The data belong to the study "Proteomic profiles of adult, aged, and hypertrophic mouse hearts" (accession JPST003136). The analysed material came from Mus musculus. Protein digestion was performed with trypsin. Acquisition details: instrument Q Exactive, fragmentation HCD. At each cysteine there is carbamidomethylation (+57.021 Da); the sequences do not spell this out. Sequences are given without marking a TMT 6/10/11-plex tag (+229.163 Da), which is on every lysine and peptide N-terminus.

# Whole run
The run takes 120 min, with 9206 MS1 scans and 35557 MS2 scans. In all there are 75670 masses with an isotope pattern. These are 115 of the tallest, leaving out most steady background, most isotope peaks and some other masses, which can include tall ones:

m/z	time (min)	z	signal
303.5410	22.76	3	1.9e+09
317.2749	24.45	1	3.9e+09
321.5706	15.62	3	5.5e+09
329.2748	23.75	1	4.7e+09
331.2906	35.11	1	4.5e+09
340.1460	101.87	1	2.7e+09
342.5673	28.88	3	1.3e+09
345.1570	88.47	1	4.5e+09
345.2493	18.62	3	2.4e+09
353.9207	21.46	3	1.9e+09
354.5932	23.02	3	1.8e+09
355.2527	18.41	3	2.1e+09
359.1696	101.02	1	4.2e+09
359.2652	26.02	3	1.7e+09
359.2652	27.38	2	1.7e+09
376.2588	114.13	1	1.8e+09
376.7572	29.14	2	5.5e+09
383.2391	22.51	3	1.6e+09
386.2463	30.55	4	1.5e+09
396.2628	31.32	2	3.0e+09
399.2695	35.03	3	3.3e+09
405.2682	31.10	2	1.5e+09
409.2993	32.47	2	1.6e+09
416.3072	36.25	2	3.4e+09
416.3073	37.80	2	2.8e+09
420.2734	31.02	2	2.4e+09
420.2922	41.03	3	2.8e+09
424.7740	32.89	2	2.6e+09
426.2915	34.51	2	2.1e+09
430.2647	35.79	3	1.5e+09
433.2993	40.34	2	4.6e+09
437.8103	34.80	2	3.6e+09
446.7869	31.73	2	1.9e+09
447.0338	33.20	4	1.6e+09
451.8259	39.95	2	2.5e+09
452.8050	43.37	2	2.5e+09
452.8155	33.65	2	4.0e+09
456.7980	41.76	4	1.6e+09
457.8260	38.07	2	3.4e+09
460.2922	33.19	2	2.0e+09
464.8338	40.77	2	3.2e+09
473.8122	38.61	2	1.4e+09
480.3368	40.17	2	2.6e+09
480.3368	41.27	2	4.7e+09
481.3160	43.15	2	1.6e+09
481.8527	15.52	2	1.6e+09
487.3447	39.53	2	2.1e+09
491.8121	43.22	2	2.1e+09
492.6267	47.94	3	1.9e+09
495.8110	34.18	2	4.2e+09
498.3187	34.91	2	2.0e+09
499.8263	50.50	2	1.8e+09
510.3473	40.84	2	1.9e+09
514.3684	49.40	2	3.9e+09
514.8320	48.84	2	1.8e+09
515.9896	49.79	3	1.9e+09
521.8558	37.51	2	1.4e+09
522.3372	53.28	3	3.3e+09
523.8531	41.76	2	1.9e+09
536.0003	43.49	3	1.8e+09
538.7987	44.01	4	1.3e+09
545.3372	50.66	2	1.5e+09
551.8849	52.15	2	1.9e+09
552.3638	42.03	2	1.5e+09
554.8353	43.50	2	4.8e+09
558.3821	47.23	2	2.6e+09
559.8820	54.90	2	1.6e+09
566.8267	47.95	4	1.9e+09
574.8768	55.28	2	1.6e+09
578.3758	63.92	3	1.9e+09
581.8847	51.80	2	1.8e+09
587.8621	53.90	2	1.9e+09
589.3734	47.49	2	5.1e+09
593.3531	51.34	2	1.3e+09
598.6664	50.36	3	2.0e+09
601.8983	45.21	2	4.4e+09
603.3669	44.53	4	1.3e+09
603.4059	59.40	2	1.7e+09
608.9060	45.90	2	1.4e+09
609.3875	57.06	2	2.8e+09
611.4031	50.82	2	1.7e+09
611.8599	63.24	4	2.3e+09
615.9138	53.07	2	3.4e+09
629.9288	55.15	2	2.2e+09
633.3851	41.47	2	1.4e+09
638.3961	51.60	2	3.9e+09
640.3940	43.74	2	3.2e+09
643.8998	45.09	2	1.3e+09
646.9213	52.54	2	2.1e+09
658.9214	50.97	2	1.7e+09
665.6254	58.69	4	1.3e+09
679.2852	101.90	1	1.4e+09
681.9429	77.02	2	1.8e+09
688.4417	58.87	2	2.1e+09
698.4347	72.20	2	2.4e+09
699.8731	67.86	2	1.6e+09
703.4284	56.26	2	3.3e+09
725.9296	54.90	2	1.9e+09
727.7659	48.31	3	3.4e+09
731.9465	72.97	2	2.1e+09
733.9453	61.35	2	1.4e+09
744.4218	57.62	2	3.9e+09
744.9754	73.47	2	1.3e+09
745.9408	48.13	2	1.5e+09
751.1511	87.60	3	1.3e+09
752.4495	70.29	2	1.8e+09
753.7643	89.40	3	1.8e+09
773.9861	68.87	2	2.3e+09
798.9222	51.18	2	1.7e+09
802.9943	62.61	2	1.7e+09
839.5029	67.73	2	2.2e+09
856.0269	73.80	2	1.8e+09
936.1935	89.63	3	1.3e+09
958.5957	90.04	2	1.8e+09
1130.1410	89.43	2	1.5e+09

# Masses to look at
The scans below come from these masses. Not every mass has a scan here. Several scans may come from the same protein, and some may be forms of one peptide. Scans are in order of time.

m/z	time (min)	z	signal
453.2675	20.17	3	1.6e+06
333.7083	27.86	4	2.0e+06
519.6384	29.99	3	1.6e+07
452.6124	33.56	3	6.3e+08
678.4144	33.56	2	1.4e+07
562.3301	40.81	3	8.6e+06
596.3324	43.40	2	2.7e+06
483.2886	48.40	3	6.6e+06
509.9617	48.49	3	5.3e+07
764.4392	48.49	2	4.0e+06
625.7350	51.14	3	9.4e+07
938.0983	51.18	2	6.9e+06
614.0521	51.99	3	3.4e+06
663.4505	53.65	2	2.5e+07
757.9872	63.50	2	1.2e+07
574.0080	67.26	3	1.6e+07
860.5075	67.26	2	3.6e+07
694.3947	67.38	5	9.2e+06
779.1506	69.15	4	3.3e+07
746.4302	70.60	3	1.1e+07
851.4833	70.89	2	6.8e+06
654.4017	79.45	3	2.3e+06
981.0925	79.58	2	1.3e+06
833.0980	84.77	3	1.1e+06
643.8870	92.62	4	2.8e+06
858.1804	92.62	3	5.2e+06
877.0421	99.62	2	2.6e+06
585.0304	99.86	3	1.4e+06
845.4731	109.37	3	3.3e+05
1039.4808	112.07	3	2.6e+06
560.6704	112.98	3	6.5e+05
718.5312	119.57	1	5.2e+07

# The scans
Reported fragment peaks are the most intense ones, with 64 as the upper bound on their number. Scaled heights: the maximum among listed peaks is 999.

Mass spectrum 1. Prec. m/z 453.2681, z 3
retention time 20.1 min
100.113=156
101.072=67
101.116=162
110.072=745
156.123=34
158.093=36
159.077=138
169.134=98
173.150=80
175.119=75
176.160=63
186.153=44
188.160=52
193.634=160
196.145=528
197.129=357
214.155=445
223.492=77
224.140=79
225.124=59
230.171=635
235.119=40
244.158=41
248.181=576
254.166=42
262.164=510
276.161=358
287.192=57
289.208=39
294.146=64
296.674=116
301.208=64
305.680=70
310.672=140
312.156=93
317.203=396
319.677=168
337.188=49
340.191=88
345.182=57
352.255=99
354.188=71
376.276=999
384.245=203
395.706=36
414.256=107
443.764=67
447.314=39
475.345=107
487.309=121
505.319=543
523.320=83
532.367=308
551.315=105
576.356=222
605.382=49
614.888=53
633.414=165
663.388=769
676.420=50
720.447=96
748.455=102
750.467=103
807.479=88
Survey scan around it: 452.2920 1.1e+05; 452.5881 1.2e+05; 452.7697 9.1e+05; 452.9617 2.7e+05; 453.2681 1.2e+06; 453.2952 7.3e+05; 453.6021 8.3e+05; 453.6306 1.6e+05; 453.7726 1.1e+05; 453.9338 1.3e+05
Explained peaks: 110.072 Imm-H, 230.171 whole tag, 276.161 b3++, 289.208 a1, 310.672 b4-H2O++, 317.203 b1, 319.677 b4++, 354.188 b5-H2O++, 376.276 y1, 414.256 b2, 475.345 y2, 523.320 a3, 532.367 y3, 551.315 b3, 633.414 y4, 720.447 y5, 807.479 y6
Peptide: SPHSSTGVK
ID confidence: very strong
Protein: Cullin-associated NEDD8-dissociated protein 2 (Cand2, Q6ZQ73)

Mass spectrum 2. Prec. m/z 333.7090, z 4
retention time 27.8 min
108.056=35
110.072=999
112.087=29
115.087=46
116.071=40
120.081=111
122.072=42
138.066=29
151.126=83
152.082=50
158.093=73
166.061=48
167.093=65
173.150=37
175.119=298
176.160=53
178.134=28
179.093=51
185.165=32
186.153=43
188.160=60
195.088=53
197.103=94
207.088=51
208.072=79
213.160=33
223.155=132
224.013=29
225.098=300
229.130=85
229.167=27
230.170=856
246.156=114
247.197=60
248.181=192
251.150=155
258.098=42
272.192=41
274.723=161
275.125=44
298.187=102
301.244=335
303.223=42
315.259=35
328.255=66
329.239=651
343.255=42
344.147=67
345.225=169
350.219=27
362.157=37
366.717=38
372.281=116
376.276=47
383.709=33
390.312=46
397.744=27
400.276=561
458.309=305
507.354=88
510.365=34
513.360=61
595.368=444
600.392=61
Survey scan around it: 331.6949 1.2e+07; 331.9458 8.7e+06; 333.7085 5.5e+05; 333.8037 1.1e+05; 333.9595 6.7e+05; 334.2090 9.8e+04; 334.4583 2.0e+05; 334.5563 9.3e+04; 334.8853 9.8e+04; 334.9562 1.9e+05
Explained peaks: 110.072 Imm-H, 112.087 Imm-R-NH3, 158.093 y1-NH3, 175.119 y1, 185.165 LV-CO internal, 197.103 SH-CO internal, 207.088 SH-H2O internal, 213.160 LV internal, 223.155 HL-CO internal, 225.098 SH internal, 229.130 y2-NH3, 230.170 whole tag, 246.156 y2, 251.150 HL internal, 275.125 HH internal, 298.187 y5++, 301.244 a1, 329.239 b1, 344.147 SHH-H2O internal, 345.225 y3, 350.219 HLV internal, 362.157 SHH internal, 366.717 y6++, 372.281 a2, 400.276 b2, 458.309 y4, 513.360 b3, 595.368 y5, 600.392 b4
Peptide: VALSHHLVAR
ID confidence: very strong
Protein: Clustered mitochondria protein homolog (Cluh, Q5SW19)

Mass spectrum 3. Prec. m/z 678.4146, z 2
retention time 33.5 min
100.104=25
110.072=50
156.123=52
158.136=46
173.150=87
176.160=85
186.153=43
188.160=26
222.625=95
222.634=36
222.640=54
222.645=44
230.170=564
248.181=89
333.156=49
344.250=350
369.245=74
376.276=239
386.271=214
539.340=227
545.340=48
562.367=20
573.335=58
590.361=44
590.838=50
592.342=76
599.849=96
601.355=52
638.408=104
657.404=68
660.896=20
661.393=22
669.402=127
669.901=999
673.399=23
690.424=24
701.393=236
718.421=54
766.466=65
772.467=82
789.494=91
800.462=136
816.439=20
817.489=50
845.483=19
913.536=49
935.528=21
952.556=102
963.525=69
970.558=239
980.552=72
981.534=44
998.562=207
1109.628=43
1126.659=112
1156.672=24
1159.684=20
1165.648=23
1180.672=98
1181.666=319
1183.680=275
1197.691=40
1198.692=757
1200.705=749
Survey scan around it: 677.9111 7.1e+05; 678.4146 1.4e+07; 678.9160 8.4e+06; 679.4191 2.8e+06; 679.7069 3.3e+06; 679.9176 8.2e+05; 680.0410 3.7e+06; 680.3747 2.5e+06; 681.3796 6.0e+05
Explained peaks: 230.170 whole tag, 333.156 GFQ internal, 376.276 y1, 386.271 b1, 539.340 y2, 562.367 a3, 573.335 b3-NH3, 590.361 b3, 638.408 y3, 669.901 precursor-NH3++, 690.424 a4, 701.393 b4-NH3, 718.421 b4, 766.466 y4, 789.494 a5, 800.462 b5-NH3, 817.489 b5, 913.536 y5, 952.556 a6, 963.525 b6-NH3, 970.558 y6, 980.552 b6
Peptide: RGFQVYK
ID confidence: very strong
Protein: Cytochrome c1, heme protein, mitochondrial (Cyc1, Q9D0M3)

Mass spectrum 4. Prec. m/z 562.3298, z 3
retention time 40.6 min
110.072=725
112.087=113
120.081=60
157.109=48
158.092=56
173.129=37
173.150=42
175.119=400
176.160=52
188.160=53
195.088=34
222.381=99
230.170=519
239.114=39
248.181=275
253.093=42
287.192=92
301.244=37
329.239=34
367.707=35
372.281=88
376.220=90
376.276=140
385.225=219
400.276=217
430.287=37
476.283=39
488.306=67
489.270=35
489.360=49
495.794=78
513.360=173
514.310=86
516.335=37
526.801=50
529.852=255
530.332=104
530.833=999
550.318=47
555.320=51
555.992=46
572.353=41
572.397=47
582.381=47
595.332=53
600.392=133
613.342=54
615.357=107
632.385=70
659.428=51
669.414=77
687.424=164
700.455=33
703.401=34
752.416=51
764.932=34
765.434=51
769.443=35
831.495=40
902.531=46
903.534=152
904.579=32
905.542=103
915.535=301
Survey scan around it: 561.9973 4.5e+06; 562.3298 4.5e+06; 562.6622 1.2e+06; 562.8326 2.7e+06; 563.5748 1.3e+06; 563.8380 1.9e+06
Explained peaks: 110.072 Imm-H, 112.087 Imm-R-NH3, 157.109 y1-H2O, 158.092 y1-NH3, 175.119 y1, 230.170 whole tag, 239.114 HT internal, 253.093 DH internal, 287.192 b1, 372.281 a2, 376.220 y6-H2O++, 385.225 y6++, 400.276 b2, 513.360 b3, 514.310 y4-NH3, 526.801 b8++, 555.992 precursor-H2O+++, 572.397 a4, 582.381 b4-H2O, 600.392 b4, 615.357 y5-NH3, 632.385 y5, 659.428 a5, 669.414 b5-H2O, 687.424 b5, 752.416 y6-NH3, 769.443 y6, 915.535 b7
Peptide: GLLSSLDHTSIRR selected as M+1
ID confidence: very strong
Protein: Cytochrome c1, heme protein, mitochondrial (Cyc1, Q9D0M3)

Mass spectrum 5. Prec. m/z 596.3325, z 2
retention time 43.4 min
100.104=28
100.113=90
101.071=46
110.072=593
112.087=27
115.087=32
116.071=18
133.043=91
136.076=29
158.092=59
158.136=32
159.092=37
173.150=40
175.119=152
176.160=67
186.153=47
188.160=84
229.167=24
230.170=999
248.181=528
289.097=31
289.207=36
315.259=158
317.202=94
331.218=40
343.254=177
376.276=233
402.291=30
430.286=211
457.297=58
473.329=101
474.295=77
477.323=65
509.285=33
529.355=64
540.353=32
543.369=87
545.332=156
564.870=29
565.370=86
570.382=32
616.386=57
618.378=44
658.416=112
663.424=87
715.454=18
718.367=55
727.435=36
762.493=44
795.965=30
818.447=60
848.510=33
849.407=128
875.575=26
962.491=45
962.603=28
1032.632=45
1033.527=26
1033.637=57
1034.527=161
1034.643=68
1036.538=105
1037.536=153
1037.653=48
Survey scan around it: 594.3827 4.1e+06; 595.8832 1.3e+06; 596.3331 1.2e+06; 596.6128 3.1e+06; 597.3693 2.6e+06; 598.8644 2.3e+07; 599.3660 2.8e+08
Explained peaks: 101.071 Imm-Q, 112.087 Imm-R-NH3, 133.043 Imm-C(cam), 158.092 y1-NH3, 175.119 y1, 230.170 whole tag, 315.259 a1, 343.254 b1, 474.295 b2, 545.332 b3, 658.416 b4, 718.367 y6, 818.447 b5, 849.407 y7
Peptide: IMALCQAR
ID confidence: very strong
Protein: Translation factor Guf1, mitochondrial (Guf1, Q8C3X4)

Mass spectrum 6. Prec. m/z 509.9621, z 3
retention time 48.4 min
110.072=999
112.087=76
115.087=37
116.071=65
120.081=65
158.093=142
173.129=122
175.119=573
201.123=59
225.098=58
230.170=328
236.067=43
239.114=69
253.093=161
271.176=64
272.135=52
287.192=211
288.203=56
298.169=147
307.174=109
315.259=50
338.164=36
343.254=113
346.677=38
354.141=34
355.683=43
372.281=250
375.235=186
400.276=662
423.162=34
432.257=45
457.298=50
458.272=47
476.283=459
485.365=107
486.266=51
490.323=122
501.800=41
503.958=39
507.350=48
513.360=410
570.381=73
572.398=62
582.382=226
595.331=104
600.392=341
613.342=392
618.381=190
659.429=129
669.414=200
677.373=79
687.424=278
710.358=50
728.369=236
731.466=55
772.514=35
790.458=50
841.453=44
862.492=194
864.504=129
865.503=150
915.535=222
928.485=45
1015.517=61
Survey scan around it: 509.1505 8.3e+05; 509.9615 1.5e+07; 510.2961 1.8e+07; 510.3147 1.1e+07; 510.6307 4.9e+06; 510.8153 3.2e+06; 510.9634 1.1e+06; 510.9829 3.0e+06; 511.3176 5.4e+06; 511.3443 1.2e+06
Explained peaks: 110.072 Imm-H, 112.087 Imm-R-NH3, 158.093 y1-NH3, 173.129 LS-CO internal, 175.119 y1, 201.123 LS internal, 225.098 DH-CO internal, 230.170 whole tag, 239.114 HT internal, 253.093 DH internal, 271.176 y2-NH3, 287.192 b1, 288.203 y2, 298.169 y5-H2O++, 307.174 y5++, 354.141 DHT internal, 355.683 y6-H2O++, 372.281 a2, 375.235 y3, 400.276 b2, 458.272 y4-H2O, 476.283 y4, 485.365 a3, 503.958 precursor-H2O+++, 513.360 b3, 572.398 a4, 582.382 b4-H2O, 595.331 y5-H2O, 600.392 b4, 613.342 y5, 659.429 a5, 669.414 b5-H2O, 687.424 b5, 710.358 y6-H2O, 728.369 y6, 841.453 y7, 915.535 b7, 928.485 y8, 1015.517 y9
Peptide: GLLSSLDHTSIR
ID confidence: very strong
Protein: Cytochrome c1, heme protein, mitochondrial (Cyc1, Q9D0M3)

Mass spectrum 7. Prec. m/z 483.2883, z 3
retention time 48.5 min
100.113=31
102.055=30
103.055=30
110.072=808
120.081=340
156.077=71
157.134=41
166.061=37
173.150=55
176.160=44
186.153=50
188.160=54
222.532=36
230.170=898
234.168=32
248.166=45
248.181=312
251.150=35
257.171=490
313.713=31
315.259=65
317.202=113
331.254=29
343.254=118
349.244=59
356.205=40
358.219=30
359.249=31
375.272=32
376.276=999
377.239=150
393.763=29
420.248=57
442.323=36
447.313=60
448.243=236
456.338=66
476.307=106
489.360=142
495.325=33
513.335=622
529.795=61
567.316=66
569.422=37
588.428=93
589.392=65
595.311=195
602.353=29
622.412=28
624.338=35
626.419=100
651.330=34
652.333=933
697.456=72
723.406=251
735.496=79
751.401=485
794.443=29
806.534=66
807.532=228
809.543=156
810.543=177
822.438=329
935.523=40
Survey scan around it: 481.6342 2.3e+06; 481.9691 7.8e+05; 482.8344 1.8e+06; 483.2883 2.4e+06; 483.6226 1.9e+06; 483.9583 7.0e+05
Explained peaks: 110.072 Imm-H, 120.081 Imm-F, 230.170 whole tag, 251.150 IH internal, 257.171 y2++, 313.713 y3++, 317.202 b1, 359.249 y1-NH3, 376.276 y1, 420.248 a2, 448.243 b2, 495.325 y2-H2O, 513.335 y2, 567.316 a3, 595.311 b3, 624.338 a4, 626.419 y3, 652.333 b4, 697.456 y4, 723.406 a5, 751.401 b5, 794.443 a6, 822.438 b6, 935.523 b7
Peptide: SMFGVAIHK
ID confidence: very strong
Protein: Kelch-like protein 41 (Klhl41, A2AUC9)

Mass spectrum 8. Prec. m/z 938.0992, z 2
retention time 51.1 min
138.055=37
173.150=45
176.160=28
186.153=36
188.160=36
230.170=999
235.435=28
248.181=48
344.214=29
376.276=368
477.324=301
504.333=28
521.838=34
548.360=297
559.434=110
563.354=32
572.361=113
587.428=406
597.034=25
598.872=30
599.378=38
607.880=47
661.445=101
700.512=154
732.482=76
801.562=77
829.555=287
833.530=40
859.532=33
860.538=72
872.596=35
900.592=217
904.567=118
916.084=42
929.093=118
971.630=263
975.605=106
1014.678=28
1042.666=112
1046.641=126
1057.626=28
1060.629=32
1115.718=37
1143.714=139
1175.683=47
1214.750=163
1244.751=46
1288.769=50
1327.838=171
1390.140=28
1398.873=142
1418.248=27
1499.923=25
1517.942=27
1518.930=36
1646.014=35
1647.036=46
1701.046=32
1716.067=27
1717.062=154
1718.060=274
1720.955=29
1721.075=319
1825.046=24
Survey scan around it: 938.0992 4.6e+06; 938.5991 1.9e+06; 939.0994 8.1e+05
Explained peaks: 230.170 whole tag, 376.276 y1, 477.324 y2, 521.838 b6++, 548.360 y3, 559.434 a1, 563.354 b7-H2O++, 572.361 b7++, 587.428 b1, 598.872 b8-H2O++, 599.378 b8-H2O++ 13C, 607.880 b8++, 661.445 y4, 700.512 b2, 732.482 y5, 801.562 a3, 829.555 b3, 833.530 y6, 872.596 a4, 900.592 b4, 904.567 y7, 929.093 precursor-H2O++, 971.630 b5, 975.605 y8, 1014.678 a6, 1042.666 b6, 1046.641 y9, 1115.718 a7, 1143.714 b7, 1175.683 y10, 1214.750 b8, 1288.769 y11, 1327.838 b9, 1398.873 b10, 1499.923 b11
Peptide: KLEAAATALATK
ID confidence: very strong
Protein: Large ribosomal subunit protein uL4 (Rpl4, Q9D8E6)

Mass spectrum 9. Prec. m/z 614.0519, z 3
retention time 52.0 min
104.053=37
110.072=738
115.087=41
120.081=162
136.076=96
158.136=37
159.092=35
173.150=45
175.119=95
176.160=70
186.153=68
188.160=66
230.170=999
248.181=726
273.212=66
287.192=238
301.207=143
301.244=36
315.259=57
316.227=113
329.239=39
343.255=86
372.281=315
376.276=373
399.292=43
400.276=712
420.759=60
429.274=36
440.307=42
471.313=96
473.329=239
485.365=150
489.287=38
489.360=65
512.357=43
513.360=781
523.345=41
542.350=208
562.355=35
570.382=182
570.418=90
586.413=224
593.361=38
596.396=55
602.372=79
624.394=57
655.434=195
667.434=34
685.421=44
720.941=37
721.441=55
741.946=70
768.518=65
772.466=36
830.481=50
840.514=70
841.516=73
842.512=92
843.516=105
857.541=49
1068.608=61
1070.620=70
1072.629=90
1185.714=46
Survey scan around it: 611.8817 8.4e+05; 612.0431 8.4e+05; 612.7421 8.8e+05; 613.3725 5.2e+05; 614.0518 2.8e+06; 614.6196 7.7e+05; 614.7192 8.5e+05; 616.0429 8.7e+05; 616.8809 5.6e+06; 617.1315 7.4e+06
Explained peaks: 230.170 whole tag, 273.212 a1, 301.207 b1, 316.227 y3++, 372.281 a2, 376.276 y1, 400.276 b2, 420.759 y5-NH3++, 429.274 y5++, 471.313 b3, 542.350 b4, 593.361 y8++, 655.434 b5, 685.421 y10++, 720.941 y11++, 721.441 y11++ 13C, 768.518 b6, 840.514 y5-NH3, 841.516 y5-NH3 13C, 857.541 y5, 1072.629 y7, 1185.714 y8
Peptide: AVAALLTNPEVRK
ID confidence: very strong
Protein: Cullin-associated NEDD8-dissociated protein 2 (Cand2, Q6ZQ73)

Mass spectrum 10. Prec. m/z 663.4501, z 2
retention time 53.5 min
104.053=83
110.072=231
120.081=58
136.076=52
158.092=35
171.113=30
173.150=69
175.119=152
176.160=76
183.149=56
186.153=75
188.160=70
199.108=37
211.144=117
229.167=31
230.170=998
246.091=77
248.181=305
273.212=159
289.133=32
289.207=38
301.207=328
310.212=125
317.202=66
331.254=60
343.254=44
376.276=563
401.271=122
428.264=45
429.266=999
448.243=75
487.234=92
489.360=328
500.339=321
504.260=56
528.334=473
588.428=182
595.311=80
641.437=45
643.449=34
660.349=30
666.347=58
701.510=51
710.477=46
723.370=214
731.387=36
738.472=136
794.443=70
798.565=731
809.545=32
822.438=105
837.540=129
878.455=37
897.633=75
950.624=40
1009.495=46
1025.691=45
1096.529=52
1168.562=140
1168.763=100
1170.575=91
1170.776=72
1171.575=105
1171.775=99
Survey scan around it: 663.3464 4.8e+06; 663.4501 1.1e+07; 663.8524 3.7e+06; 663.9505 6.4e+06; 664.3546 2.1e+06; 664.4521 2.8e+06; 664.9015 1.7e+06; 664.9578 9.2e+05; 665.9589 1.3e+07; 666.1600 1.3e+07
Explained peaks: 183.149 PL-CO internal, 211.144 PL internal, 230.170 whole tag, 273.212 a1, 301.207 b1, 310.212 VPL internal, 376.276 y1, 401.271 a2, 429.266 b2, 489.360 y2, 500.339 a3, 528.334 b3, 588.428 y3, 701.510 y4, 710.477 a5, 738.472 b5, 798.565 y5, 809.545 a6, 837.540 b6, 897.633 y6, 950.624 b7, 1025.691 y7
Peptide: AQVPLVIK
ID confidence: very strong
Protein: Cullin-associated NEDD8-dissociated protein 2 (Cand2, Q6ZQ73)

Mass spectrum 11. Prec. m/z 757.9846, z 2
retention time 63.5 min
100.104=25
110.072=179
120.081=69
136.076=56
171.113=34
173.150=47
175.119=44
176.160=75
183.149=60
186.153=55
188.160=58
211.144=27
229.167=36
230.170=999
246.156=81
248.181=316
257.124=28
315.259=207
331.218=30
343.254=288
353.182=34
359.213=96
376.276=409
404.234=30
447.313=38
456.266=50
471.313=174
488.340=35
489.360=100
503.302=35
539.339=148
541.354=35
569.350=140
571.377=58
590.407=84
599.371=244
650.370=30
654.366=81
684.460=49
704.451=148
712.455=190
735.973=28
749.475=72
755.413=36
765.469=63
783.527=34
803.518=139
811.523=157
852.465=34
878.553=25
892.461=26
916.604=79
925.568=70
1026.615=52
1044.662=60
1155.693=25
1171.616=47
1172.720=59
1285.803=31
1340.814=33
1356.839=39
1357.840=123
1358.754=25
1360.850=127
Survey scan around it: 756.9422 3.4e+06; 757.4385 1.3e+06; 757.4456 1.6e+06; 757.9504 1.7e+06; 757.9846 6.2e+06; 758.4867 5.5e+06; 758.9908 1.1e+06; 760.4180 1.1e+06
Explained peaks: 230.170 whole tag, 257.124 QQ internal, 315.259 a1, 343.254 b1, 376.276 y1, 471.313 b2, 489.360 y2, 571.377 a3, 590.407 y3, 599.371 b3, 684.460 a4, 704.451 y4, 712.455 b4, 749.475 precursor-NH3++, 783.527 a5, 803.518 y5, 811.523 b5, 916.604 y6, 925.568 b6, 1026.615 b7, 1044.662 y7, 1155.693 y8-NH3, 1172.720 y8
Peptide: IQQLVNTLK
ID confidence: very strong
Protein: Disco interacting protein 2 homolog C (Dip2c, E9PWR4)

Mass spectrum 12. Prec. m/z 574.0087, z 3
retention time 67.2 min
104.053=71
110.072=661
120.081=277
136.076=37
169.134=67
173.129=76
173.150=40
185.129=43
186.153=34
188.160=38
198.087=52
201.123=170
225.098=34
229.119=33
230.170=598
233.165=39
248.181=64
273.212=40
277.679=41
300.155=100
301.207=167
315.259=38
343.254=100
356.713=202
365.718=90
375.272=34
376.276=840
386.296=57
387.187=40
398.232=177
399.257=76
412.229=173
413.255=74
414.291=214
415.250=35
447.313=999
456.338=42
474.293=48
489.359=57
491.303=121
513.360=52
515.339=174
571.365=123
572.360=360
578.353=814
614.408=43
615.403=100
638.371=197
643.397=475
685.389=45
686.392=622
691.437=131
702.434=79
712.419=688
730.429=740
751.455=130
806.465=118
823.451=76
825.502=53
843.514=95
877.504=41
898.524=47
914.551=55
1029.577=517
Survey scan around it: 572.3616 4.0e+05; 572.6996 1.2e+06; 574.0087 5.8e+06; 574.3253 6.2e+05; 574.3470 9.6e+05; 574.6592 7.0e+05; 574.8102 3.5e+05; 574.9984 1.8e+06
Explained peaks: 104.053 Imm-M, 173.129 SL-CO internal, 185.129 LA internal, 201.123 SL internal, 229.119 DI internal, 230.170 whole tag, 273.212 a1, 300.155 LAD internal, 301.207 b1, 376.276 y1, 386.296 a2, 387.187 SLAD internal, 414.291 b2, 447.313 y2, 515.339 b3, 572.360 b4, 578.353 y3, 615.403 a5, 643.397 b5, 691.437 y4, 702.434 a6, 712.419 b6-H2O, 730.429 b6, 806.465 y5, 825.502 b7-H2O, 843.514 b7, 877.504 y6, 914.551 b8, 1029.577 b9
Peptide: AITGASLADIMAK
ID confidence: very strong
Protein: Large ribosomal subunit protein eL24 (Rpl24, Q8BP67)

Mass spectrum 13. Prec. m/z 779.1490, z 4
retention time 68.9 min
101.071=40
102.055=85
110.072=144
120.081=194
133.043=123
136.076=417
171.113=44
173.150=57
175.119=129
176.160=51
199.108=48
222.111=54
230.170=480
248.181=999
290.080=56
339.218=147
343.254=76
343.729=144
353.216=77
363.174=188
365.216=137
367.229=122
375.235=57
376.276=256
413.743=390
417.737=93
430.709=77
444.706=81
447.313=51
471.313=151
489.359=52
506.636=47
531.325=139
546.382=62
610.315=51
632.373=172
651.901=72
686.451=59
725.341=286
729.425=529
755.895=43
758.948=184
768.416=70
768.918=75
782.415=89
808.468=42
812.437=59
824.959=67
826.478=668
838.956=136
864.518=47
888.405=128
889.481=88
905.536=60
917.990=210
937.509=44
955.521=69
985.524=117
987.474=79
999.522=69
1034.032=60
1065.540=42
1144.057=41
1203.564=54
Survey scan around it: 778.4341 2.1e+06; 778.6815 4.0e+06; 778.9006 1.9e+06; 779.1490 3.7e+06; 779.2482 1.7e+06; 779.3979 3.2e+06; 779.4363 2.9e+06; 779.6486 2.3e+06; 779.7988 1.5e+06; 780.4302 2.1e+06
Explained peaks: 102.055 Imm-E, 110.072 Imm-H, 120.081 Imm-F, 133.043 Imm-C(cam), 136.076 Imm-Y, 175.119 y1, 230.170 whole tag, 365.216 y7++, 375.235 y3, 413.743 y8++, 531.325 y5, 632.373 y6, 729.425 y7, 808.468 y8-H2O, 826.478 y8, 937.509 y9-H2O, 955.521 y9
Peptide: ARHGGEDYVFSLLTGYCEPPTGVSLR selected as M+3
ID confidence: strong
Protein: Cytochrome c1, heme protein, mitochondrial (Cyc1, Q9D0M3)

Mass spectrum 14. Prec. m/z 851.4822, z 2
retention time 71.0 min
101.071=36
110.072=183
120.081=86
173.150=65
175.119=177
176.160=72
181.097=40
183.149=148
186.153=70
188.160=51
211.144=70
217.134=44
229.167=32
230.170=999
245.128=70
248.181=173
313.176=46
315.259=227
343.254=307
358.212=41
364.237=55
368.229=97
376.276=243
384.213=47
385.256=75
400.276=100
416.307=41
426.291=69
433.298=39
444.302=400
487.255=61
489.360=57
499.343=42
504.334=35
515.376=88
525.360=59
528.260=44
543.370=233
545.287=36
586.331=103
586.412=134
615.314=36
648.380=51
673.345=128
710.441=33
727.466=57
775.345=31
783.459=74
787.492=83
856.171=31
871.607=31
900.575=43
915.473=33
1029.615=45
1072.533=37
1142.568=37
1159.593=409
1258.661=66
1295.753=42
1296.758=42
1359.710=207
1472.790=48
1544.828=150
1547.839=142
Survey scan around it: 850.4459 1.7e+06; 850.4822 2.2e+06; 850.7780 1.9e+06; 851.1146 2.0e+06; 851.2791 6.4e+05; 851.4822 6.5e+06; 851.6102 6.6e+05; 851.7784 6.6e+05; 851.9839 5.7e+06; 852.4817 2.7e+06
Explained peaks: 101.071 Imm-Q, 120.081 Imm-F, 175.119 y1, 183.149 PI-CO internal, 211.144 PI internal, 217.134 PF-CO internal, 230.170 whole tag, 245.128 PF internal, 315.259 a1, 343.254 b1, 358.212 PFL internal, 368.229 y3-NH3, 385.256 y3, 416.307 a2, 426.291 b2-H2O, 444.302 b2, 487.255 PFLE internal, 515.376 a3, 525.360 b3-H2O, 528.260 y4-NH3, 543.370 b3, 545.287 y4, 615.314 PFLEQ internal, 673.345 y5, 775.345 PFLEQC internal, 787.492 b5, 900.575 b6, 915.473 y7, 1029.615 b7, 1142.568 y9-NH3, 1159.593 y9, 1258.661 y10, 1359.710 y11
Peptide: ITVPFLEQCPIR
ID confidence: very strong
Protein: Prolyl endopeptidase (Prep, Q9QUR6)

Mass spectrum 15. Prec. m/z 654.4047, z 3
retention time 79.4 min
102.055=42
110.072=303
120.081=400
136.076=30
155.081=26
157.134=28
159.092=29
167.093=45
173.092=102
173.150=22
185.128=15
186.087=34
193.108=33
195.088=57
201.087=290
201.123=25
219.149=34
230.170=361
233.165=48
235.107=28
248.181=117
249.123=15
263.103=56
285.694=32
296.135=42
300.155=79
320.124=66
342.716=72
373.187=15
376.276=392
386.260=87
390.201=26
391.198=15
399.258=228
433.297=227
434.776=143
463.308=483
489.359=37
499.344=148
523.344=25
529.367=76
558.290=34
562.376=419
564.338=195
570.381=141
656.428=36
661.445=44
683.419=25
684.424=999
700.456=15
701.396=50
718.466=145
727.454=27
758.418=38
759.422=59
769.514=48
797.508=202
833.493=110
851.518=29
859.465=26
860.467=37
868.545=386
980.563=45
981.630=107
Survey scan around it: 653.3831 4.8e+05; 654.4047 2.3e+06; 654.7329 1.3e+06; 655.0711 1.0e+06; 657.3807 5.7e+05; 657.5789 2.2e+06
Explained peaks: 120.081 Imm-F, 157.134 IA-CO internal, 185.128 IA internal, 186.087 AN internal, 230.170 whole tag, 235.107 FD-CO internal, 263.103 FD internal, 320.124 FDG internal, 376.276 y1, 386.260 b2, 463.308 y2, 499.344 b3, 562.376 y3, 570.381 b4, 656.428 a5, 661.445 y4, 684.424 b5, 700.456 y5-H2O, 718.466 y5, 769.514 a6, 797.508 b6, 833.493 y6, 851.518 b7-NH3, 868.545 b7, 980.563 y7, 981.630 b8
Peptide: GVIANIALFDGVVSK
ID confidence: strong
Protein: Translation factor Guf1, mitochondrial (Guf1, Q8C3X4)

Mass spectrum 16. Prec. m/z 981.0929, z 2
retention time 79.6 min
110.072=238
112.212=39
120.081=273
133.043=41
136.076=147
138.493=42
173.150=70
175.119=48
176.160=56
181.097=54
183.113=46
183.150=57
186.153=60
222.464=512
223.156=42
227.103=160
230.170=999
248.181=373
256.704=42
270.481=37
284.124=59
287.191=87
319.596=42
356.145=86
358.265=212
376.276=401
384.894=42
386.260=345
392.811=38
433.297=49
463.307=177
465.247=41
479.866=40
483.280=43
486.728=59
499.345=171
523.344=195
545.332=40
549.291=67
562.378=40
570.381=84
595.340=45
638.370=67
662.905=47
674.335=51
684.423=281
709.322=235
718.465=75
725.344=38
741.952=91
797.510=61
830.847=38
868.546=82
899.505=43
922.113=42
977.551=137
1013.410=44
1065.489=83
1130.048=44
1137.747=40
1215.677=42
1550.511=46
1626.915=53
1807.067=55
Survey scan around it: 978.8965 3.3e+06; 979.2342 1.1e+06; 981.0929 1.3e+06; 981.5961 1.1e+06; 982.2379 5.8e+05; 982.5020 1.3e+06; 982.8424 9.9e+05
Same neutral mass as scan 15, in a different charge state and at about the same time. Recurring here: scan 15's b4, b5, b6, b7, y1, y2, y3 and y5.
Explained peaks: 120.081 Imm-F, 230.170 whole tag, 287.191 b1, 358.265 a2, 376.276 y1, 386.260 b2, 463.307 y2, 499.345 b3, 562.378 y3, 570.381 b4, 684.423 b5, 718.465 y5, 797.510 b6, 868.546 b7
Peptide: GVIANIALFDGVVSK
ID confidence: very strong
Protein: Translation factor Guf1, mitochondrial (Guf1, Q8C3X4)

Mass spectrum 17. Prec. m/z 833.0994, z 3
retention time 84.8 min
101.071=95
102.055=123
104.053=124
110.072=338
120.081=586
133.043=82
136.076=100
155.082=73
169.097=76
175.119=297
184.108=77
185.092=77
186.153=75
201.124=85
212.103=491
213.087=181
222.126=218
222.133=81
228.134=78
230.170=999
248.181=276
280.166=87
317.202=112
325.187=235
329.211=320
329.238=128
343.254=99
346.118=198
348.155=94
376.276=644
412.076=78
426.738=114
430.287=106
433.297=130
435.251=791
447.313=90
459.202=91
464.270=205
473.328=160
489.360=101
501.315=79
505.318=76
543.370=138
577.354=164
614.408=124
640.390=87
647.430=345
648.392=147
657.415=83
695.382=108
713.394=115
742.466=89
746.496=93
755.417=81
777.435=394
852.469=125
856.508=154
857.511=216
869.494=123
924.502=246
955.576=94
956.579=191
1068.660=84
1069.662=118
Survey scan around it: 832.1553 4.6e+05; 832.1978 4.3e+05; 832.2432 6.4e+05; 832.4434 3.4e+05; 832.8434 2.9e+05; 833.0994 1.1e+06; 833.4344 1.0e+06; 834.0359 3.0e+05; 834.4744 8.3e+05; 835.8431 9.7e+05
Explained peaks: 101.071 Imm-Q, 102.055 Imm-E, 104.053 Imm-M, 120.081 Imm-F, 175.119 y1, 230.170 whole tag, 317.202 b1, 329.211 y5++, 348.155 AEF internal, 426.738 y7-NH3++, 430.287 y3, 435.251 y7++, 464.270 b2, 577.354 b3, 640.390 y5-NH3, 648.392 b4, 657.415 y5, 695.382 PDLNVR internal, 755.417 y6-NH3, 777.435 b5, 852.469 y7-NH3, 869.494 y7, 924.502 b6
Peptide: SFIAEFMESLQDPDLNVRR selected as M+1
ID confidence: very strong
Protein: Cullin-associated NEDD8-dissociated protein 2 (Cand2, Q6ZQ73)

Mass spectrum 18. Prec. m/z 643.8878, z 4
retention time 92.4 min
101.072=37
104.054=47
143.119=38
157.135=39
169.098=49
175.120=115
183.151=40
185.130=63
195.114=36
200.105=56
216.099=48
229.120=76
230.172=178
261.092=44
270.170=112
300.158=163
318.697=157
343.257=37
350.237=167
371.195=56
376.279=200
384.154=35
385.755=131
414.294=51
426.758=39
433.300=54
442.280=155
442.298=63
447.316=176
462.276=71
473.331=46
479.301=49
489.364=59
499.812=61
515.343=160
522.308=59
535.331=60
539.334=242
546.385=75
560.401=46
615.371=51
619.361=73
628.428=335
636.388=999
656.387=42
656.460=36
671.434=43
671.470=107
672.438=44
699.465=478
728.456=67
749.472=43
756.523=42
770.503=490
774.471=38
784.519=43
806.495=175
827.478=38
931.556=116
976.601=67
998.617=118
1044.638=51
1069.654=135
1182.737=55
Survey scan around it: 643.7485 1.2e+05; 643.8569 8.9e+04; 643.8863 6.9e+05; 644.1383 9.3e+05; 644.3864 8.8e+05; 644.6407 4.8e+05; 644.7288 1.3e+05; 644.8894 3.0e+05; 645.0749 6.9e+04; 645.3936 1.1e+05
Explained peaks: 101.072 Imm-Q, 157.135 LA-CO internal, 169.098 PA internal, 175.120 y1, 185.130 LA internal, 195.114 PP internal, 200.105 AQ internal, 216.099 QS internal, 229.120 LD internal, 230.172 whole tag, 270.170 y5++, 300.158 ALD internal, 318.697 y6++, 343.257 b1, 371.195 AALD internal, 414.294 b2, 442.280 y4, 462.276 PPPAV internal, 515.343 b3, 522.308 y5-NH3, 539.334 y5, 619.361 y6-NH3, 628.428 b4, 636.388 y6, 671.470 a5, 699.465 b5, 749.472 y7, 770.503 b6, 806.495 y8, 976.601 y10, 998.617 b8, 1069.654 b9, 1182.737 b10
Peptide: LATLAALDALAQSQGLGLPPPAVR
ID confidence: strong
Protein: Cullin-associated NEDD8-dissociated protein 2 (Cand2, Q6ZQ73)

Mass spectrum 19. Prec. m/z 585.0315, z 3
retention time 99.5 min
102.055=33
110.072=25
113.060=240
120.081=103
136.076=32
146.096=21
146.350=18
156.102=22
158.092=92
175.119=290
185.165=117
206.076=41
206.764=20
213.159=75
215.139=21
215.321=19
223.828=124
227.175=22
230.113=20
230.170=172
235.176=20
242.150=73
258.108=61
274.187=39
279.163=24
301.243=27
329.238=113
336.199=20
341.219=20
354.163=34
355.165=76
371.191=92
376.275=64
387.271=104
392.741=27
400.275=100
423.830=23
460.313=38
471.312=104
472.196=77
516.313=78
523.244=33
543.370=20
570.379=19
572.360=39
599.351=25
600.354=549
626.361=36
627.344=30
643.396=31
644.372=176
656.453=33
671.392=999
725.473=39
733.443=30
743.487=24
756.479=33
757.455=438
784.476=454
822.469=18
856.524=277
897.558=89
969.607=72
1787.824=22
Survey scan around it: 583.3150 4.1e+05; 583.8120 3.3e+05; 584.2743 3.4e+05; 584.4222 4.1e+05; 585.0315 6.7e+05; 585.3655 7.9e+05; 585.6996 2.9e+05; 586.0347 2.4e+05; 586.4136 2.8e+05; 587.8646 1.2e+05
Explained peaks: 102.055 Imm-E, 158.092 y1-NH3, 175.119 y1, 185.165 LV-CO internal, 213.159 LV internal, 227.175 LL internal, 230.113 QE-CO internal, 230.170 whole tag, 242.150 LQ internal, 258.108 QE internal, 274.187 y2, 301.243 a1, 329.238 b1, 341.219 VLQ internal, 371.191 LQE internal, 387.271 y3, 400.275 b2, 471.312 b3, 516.313 y4, 572.360 a4, 600.354 b4, 626.361 y5-H2O, 627.344 y5-NH3, 643.396 a5, 644.372 y5, 671.392 b5, 756.479 a6, 757.455 y6, 784.476 b6, 856.524 y7, 897.558 b7, 969.607 y8
Peptide: VAAEALLVLQELVR
ID confidence: very strong
Protein: Cullin-associated NEDD8-dissociated protein 2 (Cand2, Q6ZQ73)

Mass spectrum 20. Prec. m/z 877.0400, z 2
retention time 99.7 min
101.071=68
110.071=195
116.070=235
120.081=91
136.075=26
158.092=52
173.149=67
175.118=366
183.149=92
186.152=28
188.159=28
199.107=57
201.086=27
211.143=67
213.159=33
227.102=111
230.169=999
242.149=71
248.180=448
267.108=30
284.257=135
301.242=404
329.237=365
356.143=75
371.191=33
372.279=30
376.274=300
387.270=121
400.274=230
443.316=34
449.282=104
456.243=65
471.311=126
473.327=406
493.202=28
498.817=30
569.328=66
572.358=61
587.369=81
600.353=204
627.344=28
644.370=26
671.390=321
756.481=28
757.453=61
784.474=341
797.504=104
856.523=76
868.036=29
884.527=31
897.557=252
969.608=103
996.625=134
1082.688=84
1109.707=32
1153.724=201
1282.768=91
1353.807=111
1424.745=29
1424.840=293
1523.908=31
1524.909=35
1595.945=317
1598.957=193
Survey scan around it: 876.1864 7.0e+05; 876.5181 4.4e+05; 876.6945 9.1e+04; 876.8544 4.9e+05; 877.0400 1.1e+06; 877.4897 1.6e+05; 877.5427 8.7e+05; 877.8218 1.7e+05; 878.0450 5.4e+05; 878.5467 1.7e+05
Same neutral mass as scan 19, in a different charge state and at about the same time. The peaks in common include that scan's b6, b7, y1, y3, y5, y6, y7 and y8.
Explained peaks: 101.071 Imm-Q, 158.092 y1-NH3, 175.118 y1, 201.086 AE internal, 213.159 LV internal, 230.169 whole tag, 242.149 LQ internal, 301.242 a1, 329.237 b1, 371.191 LQE internal, 372.279 a2, 387.270 y3, 400.274 b2, 443.316 a3, 471.311 b3, 572.358 a4, 600.353 b4, 627.344 y5-NH3, 644.370 y5, 671.390 b5, 756.481 a6, 757.453 y6, 784.474 b6, 856.523 y7, 868.036 precursor-H2O++, 897.557 b7, 969.608 y8, 996.625 b8, 1082.688 y9, 1109.707 b9, 1153.724 y10, 1282.768 y11, 1353.807 y12, 1424.840 y13
Peptide: VAAEALLVLQELVR
ID confidence: very strong
Protein: Cullin-associated NEDD8-dissociated protein 2 (Cand2, Q6ZQ73)

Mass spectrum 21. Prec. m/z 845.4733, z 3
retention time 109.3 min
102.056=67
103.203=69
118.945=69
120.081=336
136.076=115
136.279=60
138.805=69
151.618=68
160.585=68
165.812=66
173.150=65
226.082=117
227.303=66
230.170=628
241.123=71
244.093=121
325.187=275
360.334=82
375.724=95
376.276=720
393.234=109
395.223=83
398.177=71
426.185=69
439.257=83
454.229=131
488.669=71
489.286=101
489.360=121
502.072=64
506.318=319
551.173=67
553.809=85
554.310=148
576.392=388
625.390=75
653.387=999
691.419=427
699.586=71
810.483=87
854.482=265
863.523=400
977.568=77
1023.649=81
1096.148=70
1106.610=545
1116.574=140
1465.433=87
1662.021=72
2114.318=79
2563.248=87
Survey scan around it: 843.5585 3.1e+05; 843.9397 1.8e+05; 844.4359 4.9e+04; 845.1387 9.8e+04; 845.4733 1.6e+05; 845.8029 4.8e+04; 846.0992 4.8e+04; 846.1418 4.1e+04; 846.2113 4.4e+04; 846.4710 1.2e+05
Explained peaks: 102.056 Imm-E, 120.081 Imm-F, 136.076 Imm-Y, 226.082 NE-H2O internal, 230.170 whole tag, 244.093 NE internal, 325.187 PLN internal, 376.276 y1, 393.234 b1, 454.229 PLNE internal, 489.360 y2, 506.318 b2, 576.392 y3, 625.390 a3, 653.387 b3, 691.419 y4, 854.482 y5, 863.523 b5, 977.568 b6, 1106.610 b7, 1116.574 y7
Peptide: YLFPLNEIVVDFYDSLK selected as M+1
ID confidence: very strong
Protein: Translation factor Guf1, mitochondrial (Guf1, Q8C3X4)

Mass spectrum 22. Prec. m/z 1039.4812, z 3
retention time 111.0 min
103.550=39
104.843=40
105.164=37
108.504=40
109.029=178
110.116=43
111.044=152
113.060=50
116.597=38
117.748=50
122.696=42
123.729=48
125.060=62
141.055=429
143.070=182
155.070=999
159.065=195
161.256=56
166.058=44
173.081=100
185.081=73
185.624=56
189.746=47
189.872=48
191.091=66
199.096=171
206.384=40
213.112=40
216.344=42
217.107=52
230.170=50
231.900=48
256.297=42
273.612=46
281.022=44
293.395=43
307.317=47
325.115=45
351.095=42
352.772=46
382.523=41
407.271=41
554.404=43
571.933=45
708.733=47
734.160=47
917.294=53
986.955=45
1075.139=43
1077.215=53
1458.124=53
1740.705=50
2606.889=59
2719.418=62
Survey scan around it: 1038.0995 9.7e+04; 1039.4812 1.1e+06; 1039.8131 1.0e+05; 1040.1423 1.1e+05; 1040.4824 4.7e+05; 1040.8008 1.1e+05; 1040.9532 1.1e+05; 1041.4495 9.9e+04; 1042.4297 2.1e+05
Explained peaks: no assignments
Peptide: none found

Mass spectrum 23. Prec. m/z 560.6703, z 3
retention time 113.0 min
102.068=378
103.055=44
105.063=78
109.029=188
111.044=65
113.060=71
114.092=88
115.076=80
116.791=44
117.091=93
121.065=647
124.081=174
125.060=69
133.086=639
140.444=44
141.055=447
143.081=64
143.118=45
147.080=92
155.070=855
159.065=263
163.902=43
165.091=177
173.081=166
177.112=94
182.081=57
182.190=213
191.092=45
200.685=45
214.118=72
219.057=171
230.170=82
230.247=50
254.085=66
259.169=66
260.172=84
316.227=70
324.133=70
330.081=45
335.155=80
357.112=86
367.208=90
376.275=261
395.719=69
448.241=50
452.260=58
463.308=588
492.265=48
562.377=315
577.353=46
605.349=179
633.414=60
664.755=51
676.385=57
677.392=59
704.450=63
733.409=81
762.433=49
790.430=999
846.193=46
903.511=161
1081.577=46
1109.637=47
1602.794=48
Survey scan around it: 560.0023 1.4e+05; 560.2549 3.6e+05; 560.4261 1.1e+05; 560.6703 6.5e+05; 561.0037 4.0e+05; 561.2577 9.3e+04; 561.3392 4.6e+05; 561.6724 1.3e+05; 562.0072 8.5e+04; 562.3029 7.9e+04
Explained peaks: no assignments
Peptide: no peptide assigned

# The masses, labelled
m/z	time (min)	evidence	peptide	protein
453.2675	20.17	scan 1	SPHSSTGVK	Cand2
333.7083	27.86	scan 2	VALSHHLVAR	Cluh
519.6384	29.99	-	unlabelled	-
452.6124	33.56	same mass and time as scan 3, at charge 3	RGFQVYK	Cyc1
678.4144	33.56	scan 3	RGFQVYK	Cyc1
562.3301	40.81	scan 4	GLLSSLDHTSIRR selected as M+1	Cyc1
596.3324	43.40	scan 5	IMALCQAR	Guf1
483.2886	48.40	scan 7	SMFGVAIHK	Klhl41
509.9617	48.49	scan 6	GLLSSLDHTSIR	Cyc1
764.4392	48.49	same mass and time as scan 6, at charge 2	GLLSSLDHTSIR	Cyc1
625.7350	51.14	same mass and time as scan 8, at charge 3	KLEAAATALATK	Rpl4
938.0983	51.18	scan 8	KLEAAATALATK	Rpl4
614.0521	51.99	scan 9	AVAALLTNPEVRK	Cand2
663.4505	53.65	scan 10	AQVPLVIK	Cand2
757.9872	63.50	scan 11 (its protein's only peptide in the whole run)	IQQLVNTLK	Dip2c (rests on one peptide)
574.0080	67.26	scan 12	AITGASLADIMAK	Rpl24
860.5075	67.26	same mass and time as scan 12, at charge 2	AITGASLADIMAK	Rpl24
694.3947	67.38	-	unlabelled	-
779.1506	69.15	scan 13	ARHGGEDYVFSLLTGYCEPPTGVSLR selected as M+3	Cyc1
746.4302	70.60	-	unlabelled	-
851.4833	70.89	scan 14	ITVPFLEQCPIR	Prep
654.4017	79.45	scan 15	GVIANIALFDGVVSK	Guf1
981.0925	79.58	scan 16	GVIANIALFDGVVSK	Guf1
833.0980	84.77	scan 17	SFIAEFMESLQDPDLNVRR selected as M+1	Cand2
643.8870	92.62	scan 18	LATLAALDALAQSQGLGLPPPAVR	Cand2
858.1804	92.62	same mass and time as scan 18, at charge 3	LATLAALDALAQSQGLGLPPPAVR	Cand2
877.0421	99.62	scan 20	VAAEALLVLQELVR	Cand2
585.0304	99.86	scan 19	VAAEALLVLQELVR	Cand2
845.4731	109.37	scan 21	YLFPLNEIVVDFYDSLK selected as M+1	Guf1
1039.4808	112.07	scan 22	unlabelled	-
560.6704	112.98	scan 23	unlabelled	-
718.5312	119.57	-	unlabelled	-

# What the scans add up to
- Scans 1, 9, 10, 17, 18, 19 and 20: 6 peptides of Cullin-associated NEDD8-dissociated protein 2 (Cand2, Q6ZQ73). These scans cover residues 431-438, 536-549, 669-692, 831-839, 1010-1028 and 1183-1195 of its 1235 residues.
- Scans 3, 4, 6 and 13: 4 peptides of Cytochrome c1, heme protein, mitochondrial (Cyc1, Q9D0M3). These scans cover residues 100-118 and 203-228 of its 325 residues.
- Scans 5, 15, 16 and 21: 3 peptides of Translation factor Guf1, mitochondrial (Guf1, Q8C3X4). These scans cover residues 250-264, 470-477 and 496-512 of its 651 residues.